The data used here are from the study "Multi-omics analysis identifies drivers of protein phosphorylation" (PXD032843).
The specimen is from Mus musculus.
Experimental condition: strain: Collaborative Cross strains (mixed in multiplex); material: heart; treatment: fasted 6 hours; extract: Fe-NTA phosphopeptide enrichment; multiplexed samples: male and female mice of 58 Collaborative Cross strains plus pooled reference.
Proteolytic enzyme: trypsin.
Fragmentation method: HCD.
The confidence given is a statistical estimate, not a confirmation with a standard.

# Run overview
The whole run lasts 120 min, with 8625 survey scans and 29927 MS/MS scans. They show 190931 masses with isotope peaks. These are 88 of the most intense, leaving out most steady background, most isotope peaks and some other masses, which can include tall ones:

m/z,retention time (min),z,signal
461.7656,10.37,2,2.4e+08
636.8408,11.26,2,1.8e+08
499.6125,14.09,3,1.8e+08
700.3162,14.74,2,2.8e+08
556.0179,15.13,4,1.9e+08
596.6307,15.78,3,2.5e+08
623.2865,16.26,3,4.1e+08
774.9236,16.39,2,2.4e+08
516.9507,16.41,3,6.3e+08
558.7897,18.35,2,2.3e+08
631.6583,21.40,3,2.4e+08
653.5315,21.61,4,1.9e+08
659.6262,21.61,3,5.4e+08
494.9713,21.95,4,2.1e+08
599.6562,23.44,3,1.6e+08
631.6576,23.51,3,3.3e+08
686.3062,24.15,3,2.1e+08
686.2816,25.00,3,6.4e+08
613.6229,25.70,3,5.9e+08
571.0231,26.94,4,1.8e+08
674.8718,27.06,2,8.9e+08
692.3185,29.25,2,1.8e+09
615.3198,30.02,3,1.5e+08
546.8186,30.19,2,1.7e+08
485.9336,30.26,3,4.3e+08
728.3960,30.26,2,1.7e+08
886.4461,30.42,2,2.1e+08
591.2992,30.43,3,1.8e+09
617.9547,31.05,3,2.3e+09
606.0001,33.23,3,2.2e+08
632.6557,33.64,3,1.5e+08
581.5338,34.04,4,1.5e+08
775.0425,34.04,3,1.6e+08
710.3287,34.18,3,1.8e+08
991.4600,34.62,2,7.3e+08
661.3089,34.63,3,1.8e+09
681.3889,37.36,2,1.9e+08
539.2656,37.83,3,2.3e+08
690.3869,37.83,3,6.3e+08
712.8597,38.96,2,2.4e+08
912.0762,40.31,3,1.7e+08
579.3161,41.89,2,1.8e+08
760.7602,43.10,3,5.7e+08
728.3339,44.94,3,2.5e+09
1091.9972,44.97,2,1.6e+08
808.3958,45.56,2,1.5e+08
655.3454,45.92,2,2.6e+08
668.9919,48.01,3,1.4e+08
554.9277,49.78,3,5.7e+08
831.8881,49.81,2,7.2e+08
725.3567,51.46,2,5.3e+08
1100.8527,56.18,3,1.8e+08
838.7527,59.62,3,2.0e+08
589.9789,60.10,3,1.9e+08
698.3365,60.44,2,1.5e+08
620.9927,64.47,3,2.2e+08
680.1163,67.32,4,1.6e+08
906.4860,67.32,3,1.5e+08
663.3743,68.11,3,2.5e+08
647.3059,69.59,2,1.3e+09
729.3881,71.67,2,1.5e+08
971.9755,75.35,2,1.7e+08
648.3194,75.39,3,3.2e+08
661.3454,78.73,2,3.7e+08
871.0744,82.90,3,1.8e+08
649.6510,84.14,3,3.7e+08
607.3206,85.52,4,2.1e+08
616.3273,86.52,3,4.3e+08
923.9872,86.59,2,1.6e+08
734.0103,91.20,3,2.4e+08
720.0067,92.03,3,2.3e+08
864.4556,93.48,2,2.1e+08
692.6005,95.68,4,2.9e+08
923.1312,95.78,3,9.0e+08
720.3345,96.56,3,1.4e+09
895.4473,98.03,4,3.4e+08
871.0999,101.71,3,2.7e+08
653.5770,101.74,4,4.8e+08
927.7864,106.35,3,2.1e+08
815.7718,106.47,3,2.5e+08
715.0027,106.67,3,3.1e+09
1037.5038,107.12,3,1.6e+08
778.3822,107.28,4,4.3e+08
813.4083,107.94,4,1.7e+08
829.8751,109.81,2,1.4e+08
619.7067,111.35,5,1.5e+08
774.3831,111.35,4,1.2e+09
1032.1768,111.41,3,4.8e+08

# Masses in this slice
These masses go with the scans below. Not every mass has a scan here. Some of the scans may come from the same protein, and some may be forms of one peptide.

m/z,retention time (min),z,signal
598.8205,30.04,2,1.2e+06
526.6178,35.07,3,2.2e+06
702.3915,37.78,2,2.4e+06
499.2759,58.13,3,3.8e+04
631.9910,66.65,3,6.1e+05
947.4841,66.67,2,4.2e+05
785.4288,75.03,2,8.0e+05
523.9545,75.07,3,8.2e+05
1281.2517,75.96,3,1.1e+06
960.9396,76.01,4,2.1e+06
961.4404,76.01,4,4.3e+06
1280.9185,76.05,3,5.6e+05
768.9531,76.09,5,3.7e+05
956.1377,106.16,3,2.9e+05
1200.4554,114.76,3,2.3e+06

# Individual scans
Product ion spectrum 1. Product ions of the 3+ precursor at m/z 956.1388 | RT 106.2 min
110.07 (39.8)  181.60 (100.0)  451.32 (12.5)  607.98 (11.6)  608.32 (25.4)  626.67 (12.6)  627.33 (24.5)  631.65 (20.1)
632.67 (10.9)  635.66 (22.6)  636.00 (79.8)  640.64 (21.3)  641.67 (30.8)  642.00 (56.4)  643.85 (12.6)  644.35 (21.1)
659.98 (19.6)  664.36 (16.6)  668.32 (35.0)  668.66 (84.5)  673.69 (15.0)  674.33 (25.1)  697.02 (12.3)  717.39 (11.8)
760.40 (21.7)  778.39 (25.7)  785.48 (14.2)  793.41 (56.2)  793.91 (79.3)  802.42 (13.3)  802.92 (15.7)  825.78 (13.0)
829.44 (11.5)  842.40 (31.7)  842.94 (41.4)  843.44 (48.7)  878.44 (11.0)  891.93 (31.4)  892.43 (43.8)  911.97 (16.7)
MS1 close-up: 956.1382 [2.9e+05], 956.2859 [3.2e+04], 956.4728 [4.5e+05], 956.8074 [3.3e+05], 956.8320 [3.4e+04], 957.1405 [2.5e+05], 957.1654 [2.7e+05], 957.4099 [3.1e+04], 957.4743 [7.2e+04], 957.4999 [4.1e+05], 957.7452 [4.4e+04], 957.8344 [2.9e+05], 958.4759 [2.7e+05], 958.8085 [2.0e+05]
Candidates: no confident match

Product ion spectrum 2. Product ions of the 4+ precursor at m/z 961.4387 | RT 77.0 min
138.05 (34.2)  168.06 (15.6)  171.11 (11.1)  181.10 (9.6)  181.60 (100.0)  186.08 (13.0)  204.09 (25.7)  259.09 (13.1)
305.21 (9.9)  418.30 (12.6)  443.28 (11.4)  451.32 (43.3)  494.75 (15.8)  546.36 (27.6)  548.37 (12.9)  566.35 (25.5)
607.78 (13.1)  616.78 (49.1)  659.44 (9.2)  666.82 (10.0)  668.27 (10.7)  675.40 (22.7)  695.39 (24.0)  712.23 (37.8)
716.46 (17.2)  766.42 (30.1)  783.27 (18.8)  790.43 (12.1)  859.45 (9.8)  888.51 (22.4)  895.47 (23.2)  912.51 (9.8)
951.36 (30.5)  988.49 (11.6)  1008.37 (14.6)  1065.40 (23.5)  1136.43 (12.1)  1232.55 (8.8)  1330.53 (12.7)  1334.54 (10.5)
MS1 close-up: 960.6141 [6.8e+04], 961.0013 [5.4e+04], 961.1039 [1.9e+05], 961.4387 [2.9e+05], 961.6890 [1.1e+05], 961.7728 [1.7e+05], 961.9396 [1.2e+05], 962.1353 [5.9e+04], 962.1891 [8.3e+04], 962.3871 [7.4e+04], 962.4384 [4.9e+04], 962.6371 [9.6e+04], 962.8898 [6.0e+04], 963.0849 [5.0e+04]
Candidates:
- [TMTpro]-LQLGTSQEGQGQTGSHGELLT[Phospho]PTAGGPAAGC[Carbamidomethyl]C[Carbamidomethyl]C[Carbamidomethyl]R isolated at M+2 (very low)
- [TMTpro]-LQLGTS[Phospho]QEGQGQTGSHGELLTPTAGGPAAGC[Carbamidomethyl]C[Carbamidomethyl]C[Carbamidomethyl]R isolated at M+2 (very low)
- [TMTpro]-LQLGT[Phospho]SQEGQGQTGSHGELLTPTAGGPAAGC[Carbamidomethyl]C[Carbamidomethyl]C[Carbamidomethyl]R isolated at M+2 (very low)
- [TMTpro]-LQLGTSQEGQGQTGS[Phospho]HGELLTPTAGGPAAGC[Carbamidomethyl]C[Carbamidomethyl]C[Carbamidomethyl]R isolated at M+2 (very low)
Matched peaks, assuming the first: intact tag = 305.21 | b1 = 418.30 | b2 = 546.36 | b3 = 659.44 | y5 = 712.23 | b4 = 716.46 | y6 = 783.27 | y8 = 951.36 | y9 = 1008.37 | y10 = 1065.40 | y11 = 1136.43 | y13 = 1334.54

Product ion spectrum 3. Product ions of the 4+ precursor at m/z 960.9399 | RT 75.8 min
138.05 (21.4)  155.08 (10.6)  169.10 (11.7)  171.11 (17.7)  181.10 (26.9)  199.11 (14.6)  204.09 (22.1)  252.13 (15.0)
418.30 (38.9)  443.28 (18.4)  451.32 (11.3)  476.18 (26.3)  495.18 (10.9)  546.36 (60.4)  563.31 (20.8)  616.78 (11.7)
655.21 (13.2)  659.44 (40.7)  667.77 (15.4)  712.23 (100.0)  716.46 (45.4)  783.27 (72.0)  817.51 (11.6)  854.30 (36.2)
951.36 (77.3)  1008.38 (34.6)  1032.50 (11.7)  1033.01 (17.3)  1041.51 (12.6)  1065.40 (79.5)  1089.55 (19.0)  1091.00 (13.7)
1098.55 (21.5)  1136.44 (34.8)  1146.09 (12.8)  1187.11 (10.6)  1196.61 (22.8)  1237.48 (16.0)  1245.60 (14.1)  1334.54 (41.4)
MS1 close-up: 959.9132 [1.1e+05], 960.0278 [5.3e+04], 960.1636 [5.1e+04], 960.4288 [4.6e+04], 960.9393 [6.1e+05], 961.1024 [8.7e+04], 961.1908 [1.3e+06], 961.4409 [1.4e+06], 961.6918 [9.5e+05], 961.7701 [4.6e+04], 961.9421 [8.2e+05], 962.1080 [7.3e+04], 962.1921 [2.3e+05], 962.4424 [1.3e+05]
Candidates:
- [TMTpro]-LQLGTS[Phospho]QEGQGQTGSHGELLTPTAGGPAAGC[Carbamidomethyl]C[Carbamidomethyl]C[Carbamidomethyl]R (medium)
- [TMTpro]-LQLGTSQEGQGQTGS[Phospho]HGELLTPTAGGPAAGC[Carbamidomethyl]C[Carbamidomethyl]C[Carbamidomethyl]R (very low)
- [TMTpro]-LQLGTSQEGQGQT[Phospho]GSHGELLTPTAGGPAAGC[Carbamidomethyl]C[Carbamidomethyl]C[Carbamidomethyl]R (very low)
Matched peaks, assuming the first: internal GP = 155.08 | internal PA = 169.10 | internal LG = 171.11 | internal TP-H2O = 181.10 | internal TP = 199.11 | b1 = 418.30 | y8 2+ = 476.18 | y3 = 495.18 | b2 = 546.36 | y4 = 655.21 | b3 = 659.44 | y13 2+ = 667.77 | y5 = 712.23 | b4 = 716.46 | y6 = 783.27 | b5 = 817.51 | y7 = 854.30 | y8 = 951.36 | y9 = 1008.38 | b18-H3PO4 2+ = 1041.51 | y10 = 1065.40 | y11 = 1136.44 | y12 = 1237.48 | b21-NH3 2+ = 1245.60 | y13 = 1334.54

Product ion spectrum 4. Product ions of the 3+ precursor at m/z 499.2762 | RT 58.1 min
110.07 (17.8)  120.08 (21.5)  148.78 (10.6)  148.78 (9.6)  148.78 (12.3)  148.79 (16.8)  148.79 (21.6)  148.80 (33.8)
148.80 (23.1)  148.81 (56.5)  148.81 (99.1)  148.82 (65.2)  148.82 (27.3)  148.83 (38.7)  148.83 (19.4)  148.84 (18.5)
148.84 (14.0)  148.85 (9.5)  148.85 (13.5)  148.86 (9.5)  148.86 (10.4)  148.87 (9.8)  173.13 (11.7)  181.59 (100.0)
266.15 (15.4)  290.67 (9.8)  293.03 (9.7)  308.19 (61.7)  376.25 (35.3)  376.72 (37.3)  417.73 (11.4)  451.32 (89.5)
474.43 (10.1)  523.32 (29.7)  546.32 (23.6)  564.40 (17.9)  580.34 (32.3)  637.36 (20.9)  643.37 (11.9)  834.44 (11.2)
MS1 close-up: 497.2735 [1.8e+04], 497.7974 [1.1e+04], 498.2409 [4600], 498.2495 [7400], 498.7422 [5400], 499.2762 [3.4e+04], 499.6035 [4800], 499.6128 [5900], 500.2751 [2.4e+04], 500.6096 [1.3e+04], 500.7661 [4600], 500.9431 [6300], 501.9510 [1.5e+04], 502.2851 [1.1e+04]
Candidates:
- [TMTpro]-AFGGQS[Phospho]LK[TMTpro] (high)
Matched peaks: imm. F = 120.08 | b1 = 376.25 | y1 = 451.32 | b2 = 523.32 | y2 = 564.40 | b3 = 580.34 | b4 = 637.36 | b6-H3PO4 = 834.44

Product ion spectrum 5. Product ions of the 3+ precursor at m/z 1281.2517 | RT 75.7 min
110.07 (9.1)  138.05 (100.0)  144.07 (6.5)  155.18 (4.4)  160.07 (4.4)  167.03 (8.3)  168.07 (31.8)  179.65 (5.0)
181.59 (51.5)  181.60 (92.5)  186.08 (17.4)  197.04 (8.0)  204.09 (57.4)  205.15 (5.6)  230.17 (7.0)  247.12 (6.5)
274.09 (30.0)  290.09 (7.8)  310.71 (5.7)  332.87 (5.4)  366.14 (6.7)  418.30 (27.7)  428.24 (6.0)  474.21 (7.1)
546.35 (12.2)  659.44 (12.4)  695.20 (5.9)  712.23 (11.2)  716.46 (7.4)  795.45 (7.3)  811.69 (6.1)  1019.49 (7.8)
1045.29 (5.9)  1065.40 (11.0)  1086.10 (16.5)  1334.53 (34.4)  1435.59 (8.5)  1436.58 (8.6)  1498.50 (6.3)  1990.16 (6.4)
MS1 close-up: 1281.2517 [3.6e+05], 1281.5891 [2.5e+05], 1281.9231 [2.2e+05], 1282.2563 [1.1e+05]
Candidates:
- [TMTpro]-LQLGTS[Phospho]QEGQGQTGSHGELLTPTAGGPAAGC[Carbamidomethyl]C[Carbamidomethyl]C[Carbamidomethyl]R isolated at M+1 (very low)
- [TMTpro]-LQLGT[Phospho]SQEGQGQTGSHGELLTPTAGGPAAGC[Carbamidomethyl]C[Carbamidomethyl]C[Carbamidomethyl]R isolated at M+1 (very low)
- [TMTpro]-LQLGTSQEGQGQTGS[Phospho]HGELLTPTAGGPAAGC[Carbamidomethyl]C[Carbamidomethyl]C[Carbamidomethyl]R isolated at M+1 (very low)
Matched peaks, assuming the first: imm. H = 110.07 | b1 = 418.30 | b2 = 546.35 | b3 = 659.44 | y5-NH3 = 695.20 | y5 = 712.23 | b4 = 716.46 | y10 = 1065.40 | y13 = 1334.53 | y14 = 1435.59

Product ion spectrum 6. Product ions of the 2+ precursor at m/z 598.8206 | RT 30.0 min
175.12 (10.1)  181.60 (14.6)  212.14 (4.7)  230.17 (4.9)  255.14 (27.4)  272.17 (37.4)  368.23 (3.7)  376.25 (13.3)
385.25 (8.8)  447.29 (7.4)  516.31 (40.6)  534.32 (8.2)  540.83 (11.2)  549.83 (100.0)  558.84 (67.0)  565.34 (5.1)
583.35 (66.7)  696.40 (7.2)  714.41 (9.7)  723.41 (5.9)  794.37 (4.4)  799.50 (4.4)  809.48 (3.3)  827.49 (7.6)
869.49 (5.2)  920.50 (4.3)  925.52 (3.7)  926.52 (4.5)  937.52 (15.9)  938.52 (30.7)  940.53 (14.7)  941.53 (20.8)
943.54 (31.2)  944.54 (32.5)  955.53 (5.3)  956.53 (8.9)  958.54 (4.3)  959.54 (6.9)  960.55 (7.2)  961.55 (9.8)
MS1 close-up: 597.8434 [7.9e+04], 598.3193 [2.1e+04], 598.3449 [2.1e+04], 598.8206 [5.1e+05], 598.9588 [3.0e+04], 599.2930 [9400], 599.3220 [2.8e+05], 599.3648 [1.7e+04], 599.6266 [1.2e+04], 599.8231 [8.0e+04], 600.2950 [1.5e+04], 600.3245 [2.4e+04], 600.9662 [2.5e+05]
Candidates:
- [TMTpro]-AAS[Phospho]PTLPR (high)
Matched peaks: y1 = 175.12 | y2-NH3 = 255.14 | y2 = 272.17 | y3-NH3 = 368.23 | b1 = 376.25 | y3 = 385.25 | b2 = 447.29 | b3-H3PO4 = 516.31 | p-H3PO4 2+ = 549.83 | y5-H2O = 565.34 | y5 = 583.35 | b5-H3PO4 = 714.41 | y7-H3PO4 = 723.41 | b5-H2O = 794.37 | b6-H3PO4 = 827.49

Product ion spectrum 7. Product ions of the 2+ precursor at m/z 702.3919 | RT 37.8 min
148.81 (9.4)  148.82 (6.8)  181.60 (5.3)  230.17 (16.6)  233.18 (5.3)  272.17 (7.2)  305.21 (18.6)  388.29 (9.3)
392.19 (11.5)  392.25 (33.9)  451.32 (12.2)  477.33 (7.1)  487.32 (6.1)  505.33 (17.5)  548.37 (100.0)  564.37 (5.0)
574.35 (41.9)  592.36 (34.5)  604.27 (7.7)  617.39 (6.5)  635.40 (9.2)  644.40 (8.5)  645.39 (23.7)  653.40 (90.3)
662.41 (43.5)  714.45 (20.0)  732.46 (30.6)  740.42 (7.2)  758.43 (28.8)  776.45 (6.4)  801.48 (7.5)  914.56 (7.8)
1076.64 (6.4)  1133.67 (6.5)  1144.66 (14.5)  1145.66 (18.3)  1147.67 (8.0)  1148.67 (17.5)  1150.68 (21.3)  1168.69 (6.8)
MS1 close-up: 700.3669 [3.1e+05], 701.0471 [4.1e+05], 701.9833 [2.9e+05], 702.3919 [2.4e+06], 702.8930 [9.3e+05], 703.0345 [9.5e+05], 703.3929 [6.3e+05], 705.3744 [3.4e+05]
Candidates:
- [TMTpro]-SLSPS[Phospho]PK[TMTpro] (low)
- [TMTpro]-SLSS[Phospho]PPK[TMTpro] (very low)
- [TMTpro]-SLS[Phospho]SPPK[TMTpro] (very low)
Matched peaks, assuming the first: intact tag = 305.21 | b1 = 392.25 | y1 = 451.32 | a2 = 477.33 | b2-H2O = 487.32 | b2 = 505.33 | y2 = 548.37 | a3 = 564.37 | b3-H2O = 574.35 | b3 = 592.36 | y3-H3PO4 = 617.39 | p-H3PO4 2+ = 653.40 | y4-H3PO4 = 714.45 | b5-H3PO4 = 758.43 | y5-H3PO4 = 801.48 | y6-H3PO4 = 914.56

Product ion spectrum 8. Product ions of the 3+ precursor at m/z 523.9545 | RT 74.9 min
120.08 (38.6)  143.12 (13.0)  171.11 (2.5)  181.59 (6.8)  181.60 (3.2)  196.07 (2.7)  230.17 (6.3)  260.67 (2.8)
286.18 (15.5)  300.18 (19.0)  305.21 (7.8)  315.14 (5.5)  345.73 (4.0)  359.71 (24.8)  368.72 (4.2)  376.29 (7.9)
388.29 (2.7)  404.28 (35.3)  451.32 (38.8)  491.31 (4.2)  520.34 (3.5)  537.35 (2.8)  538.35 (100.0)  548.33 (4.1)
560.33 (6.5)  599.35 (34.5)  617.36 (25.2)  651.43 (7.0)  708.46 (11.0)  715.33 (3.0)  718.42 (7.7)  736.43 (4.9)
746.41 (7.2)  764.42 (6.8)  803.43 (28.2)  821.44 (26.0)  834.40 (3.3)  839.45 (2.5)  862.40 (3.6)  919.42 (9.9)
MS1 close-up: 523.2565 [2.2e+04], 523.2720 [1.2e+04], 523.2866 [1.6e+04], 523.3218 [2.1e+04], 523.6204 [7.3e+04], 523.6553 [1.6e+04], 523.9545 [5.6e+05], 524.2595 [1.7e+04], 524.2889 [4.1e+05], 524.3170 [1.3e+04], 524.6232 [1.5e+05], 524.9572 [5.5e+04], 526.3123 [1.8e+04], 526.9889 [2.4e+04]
Candidates:
- [TMTpro]-VSS[Phospho]GFGLSK[TMTpro] (high)
Matched peaks: imm. F = 120.08 | internal GL-CO = 143.12 | internal GL = 171.11 | y2-H2O 2+ = 260.67 | intact tag = 305.21 | y4-H2O 2+ = 345.73 | a1 = 376.29 | b1 = 404.28 | y1 = 451.32 | b2 = 491.31 | y2-H2O = 520.34 | y2 = 538.35 | b3-H3PO4 = 560.33 | b4-H3PO4 = 617.36 | y3 = 651.43 | y4 = 708.46 | b4 = 715.33 | b5-H3PO4 = 764.42 | b6-H3PO4 = 821.44 | a5 = 834.40 | b5 = 862.40 | b6 = 919.42

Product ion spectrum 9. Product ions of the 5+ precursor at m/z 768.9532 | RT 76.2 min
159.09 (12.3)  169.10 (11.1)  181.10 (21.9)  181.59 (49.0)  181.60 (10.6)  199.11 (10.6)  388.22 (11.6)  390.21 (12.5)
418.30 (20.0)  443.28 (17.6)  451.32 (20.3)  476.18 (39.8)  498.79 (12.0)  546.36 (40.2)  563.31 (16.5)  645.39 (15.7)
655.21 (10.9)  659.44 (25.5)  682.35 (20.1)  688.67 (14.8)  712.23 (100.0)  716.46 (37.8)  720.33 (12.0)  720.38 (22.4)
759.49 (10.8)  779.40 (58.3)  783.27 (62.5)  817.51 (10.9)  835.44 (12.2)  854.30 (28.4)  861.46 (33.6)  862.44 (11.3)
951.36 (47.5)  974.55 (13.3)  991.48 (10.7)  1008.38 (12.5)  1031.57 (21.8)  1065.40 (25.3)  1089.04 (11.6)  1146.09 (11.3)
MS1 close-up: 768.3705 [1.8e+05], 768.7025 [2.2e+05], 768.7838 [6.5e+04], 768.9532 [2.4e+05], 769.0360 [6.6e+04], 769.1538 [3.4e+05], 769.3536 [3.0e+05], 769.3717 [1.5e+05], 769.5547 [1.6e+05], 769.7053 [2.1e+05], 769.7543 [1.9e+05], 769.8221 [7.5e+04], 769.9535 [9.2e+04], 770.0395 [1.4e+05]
Candidates:
- [TMTpro]-LQLGTS[Phospho]QEGQGQTGSHGELLTPTAGGPAAGC[Carbamidomethyl]C[Carbamidomethyl]C[Carbamidomethyl]R (very low)
- [TMTpro]-LQLGTSQEGQGQTGSHGELLT[Phospho]PTAGGPAAGC[Carbamidomethyl]C[Carbamidomethyl]C[Carbamidomethyl]R (very low)
- [TMTpro]-LQLGTSQEGQGQTGS[Phospho]HGELLTPTAGGPAAGC[Carbamidomethyl]C[Carbamidomethyl]C[Carbamidomethyl]R (very low)
- [TMTpro]-LQLGTSQEGQGQTGSHGELLTPT[Phospho]AGGPAAGC[Carbamidomethyl]C[Carbamidomethyl]C[Carbamidomethyl]R (very low)
Matched peaks, assuming the first: internal PA = 169.10 | internal TP-H2O = 181.10 | internal TP = 199.11 | b1 = 418.30 | y8 2+ = 476.18 | b2 = 546.36 | y4 = 655.21 | b3 = 659.44 | y5 = 712.23 | b4 = 716.46 | y6 = 783.27 | b5 = 817.51 | y7 = 854.30 | y8 = 951.36 | y9 = 1008.38 | y10 = 1065.40

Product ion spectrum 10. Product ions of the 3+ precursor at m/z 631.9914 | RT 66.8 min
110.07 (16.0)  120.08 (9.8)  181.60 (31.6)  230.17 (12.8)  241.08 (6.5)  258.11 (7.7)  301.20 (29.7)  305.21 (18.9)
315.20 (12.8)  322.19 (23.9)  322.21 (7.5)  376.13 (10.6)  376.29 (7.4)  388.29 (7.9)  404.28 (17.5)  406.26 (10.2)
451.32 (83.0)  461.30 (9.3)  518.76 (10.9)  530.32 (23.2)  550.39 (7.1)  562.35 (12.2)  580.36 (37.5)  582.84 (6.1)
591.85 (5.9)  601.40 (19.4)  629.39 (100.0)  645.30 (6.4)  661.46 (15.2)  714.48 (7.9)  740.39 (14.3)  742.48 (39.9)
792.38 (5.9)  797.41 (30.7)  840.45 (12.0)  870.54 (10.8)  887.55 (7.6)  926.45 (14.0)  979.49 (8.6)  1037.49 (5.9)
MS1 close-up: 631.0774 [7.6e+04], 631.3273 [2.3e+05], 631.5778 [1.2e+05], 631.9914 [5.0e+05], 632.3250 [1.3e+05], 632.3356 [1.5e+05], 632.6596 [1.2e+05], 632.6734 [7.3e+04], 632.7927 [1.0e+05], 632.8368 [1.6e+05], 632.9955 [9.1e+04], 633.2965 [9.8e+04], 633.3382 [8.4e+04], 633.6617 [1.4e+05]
Candidates:
- [TMTpro]-VGS[Phospho]VLQEGC[Carbamidomethyl]EK[TMTpro] (high)
Matched peaks: internal QE = 258.11 | intact tag = 305.21 | a1 = 376.29 | b1 = 404.28 | y1 = 451.32 | b2 = 461.30 | y6-H2O 2+ = 518.76 | b3-H3PO4 = 530.32 | y2-H2O = 562.35 | y2 = 580.36 | b4-H3PO4 = 629.39 | y3 = 740.39 | b5-H3PO4 = 742.48 | y4 = 797.41 | b5 = 840.45 | b6-H3PO4 = 870.54 | y5 = 926.45 | y6-NH3 = 1037.49

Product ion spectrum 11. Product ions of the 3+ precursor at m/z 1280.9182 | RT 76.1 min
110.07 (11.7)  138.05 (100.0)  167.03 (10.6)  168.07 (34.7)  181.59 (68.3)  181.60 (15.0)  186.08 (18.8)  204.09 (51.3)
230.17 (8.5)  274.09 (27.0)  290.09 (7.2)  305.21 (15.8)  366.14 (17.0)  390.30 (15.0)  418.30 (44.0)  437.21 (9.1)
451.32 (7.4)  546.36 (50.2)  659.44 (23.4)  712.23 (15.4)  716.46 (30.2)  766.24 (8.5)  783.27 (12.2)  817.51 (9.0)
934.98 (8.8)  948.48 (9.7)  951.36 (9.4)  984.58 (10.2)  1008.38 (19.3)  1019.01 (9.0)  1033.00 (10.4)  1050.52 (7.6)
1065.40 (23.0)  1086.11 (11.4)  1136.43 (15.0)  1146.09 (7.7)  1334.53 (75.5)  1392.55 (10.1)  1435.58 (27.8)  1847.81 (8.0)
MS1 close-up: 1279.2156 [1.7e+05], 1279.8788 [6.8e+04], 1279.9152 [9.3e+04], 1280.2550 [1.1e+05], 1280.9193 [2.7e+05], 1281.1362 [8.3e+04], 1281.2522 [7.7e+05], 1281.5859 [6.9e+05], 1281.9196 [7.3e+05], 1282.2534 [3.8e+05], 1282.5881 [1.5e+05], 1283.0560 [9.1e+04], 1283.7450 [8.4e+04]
Candidates:
- [TMTpro]-LQLGTS[Phospho]QEGQGQTGSHGELLTPTAGGPAAGC[Carbamidomethyl]C[Carbamidomethyl]C[Carbamidomethyl]R (medium)
- [TMTpro]-LQLGTSQEGQGQTGS[Phospho]HGELLTPTAGGPAAGC[Carbamidomethyl]C[Carbamidomethyl]C[Carbamidomethyl]R (very low)
- [TMTpro]-LQLGTSQEGQGQT[Phospho]GSHGELLTPTAGGPAAGC[Carbamidomethyl]C[Carbamidomethyl]C[Carbamidomethyl]R (very low)
Matched peaks, assuming the first: imm. H = 110.07 | intact tag = 305.21 | a1 = 390.30 | b1 = 418.30 | internal HGEL = 437.21 | b2 = 546.36 | b3 = 659.44 | y5 = 712.23 | b4 = 716.46 | y6-NH3 = 766.24 | y6 = 783.27 | b5 = 817.51 | b16-H3PO4 2+ = 948.48 | y8 = 951.36 | y9 = 1008.38 | y10 = 1065.40 | y11 = 1136.43 | y13 = 1334.53 | y14 = 1435.58 | y18 = 1847.81

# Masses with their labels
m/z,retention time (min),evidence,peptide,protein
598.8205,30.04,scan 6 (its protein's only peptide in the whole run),[TMTpro]-AAS[Phospho]PTLPR,Evpl (rests on one peptide)
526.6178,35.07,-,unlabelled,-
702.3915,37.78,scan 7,[TMTpro]-SLSPS[Phospho]PK[TMTpro] (uncertain),-
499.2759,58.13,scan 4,[TMTpro]-AFGGQS[Phospho]LK[TMTpro],Sdha
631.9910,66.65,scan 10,[TMTpro]-VGS[Phospho]VLQEGC[Carbamidomethyl]EK[TMTpro],Sdha
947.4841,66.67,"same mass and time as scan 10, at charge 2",[TMTpro]-VGS[Phospho]VLQEGC[Carbamidomethyl]EK[TMTpro],Sdha
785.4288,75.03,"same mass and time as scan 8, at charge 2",[TMTpro]-VSS[Phospho]GFGLSK[TMTpro],Wdfy3
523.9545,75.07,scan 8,[TMTpro]-VSS[Phospho]GFGLSK[TMTpro],Wdfy3
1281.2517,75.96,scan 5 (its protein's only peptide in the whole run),[TMTpro]-LQLGTS[Phospho]QEGQGQTGSHGELLTPTAGGPAAGC[Carbamidomethyl]C[Carbamidomethyl]C[Carbamidomethyl]R isolated at M+1 (only a guess),"Camk1, if the peptide is right (rests on one peptide)"
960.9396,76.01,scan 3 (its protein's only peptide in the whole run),[TMTpro]-LQLGTS[Phospho]QEGQGQTGSHGELLTPTAGGPAAGC[Carbamidomethyl]C[Carbamidomethyl]C[Carbamidomethyl]R (site uncertain),Camk1 (rests on one peptide)
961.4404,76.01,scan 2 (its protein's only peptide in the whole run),[TMTpro]-LQLGTSQEGQGQTGSHGELLT[Phospho]PTAGGPAAGC[Carbamidomethyl]C[Carbamidomethyl]C[Carbamidomethyl]R isolated at M+2 (only a guess),"Camk1, if the peptide is right (rests on one peptide)"
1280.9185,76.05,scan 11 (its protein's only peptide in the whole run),[TMTpro]-LQLGTS[Phospho]QEGQGQTGSHGELLTPTAGGPAAGC[Carbamidomethyl]C[Carbamidomethyl]C[Carbamidomethyl]R (site uncertain),Camk1 (rests on one peptide)
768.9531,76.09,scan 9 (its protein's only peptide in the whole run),[TMTpro]-LQLGTS[Phospho]QEGQGQTGSHGELLTPTAGGPAAGC[Carbamidomethyl]C[Carbamidomethyl]C[Carbamidomethyl]R (site uncertain),Camk1 (rests on one peptide)
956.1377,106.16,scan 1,unlabelled,-
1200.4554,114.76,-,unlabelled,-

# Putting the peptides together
- Scans 4 and 10: 2 peptides of Succinate dehydrogenase [ubiquinone] flavoprotein subunit, mitochondrial (Sdha, Q8K2B3). These scans cover residues 172-179 and 528-538 of its 664 residues.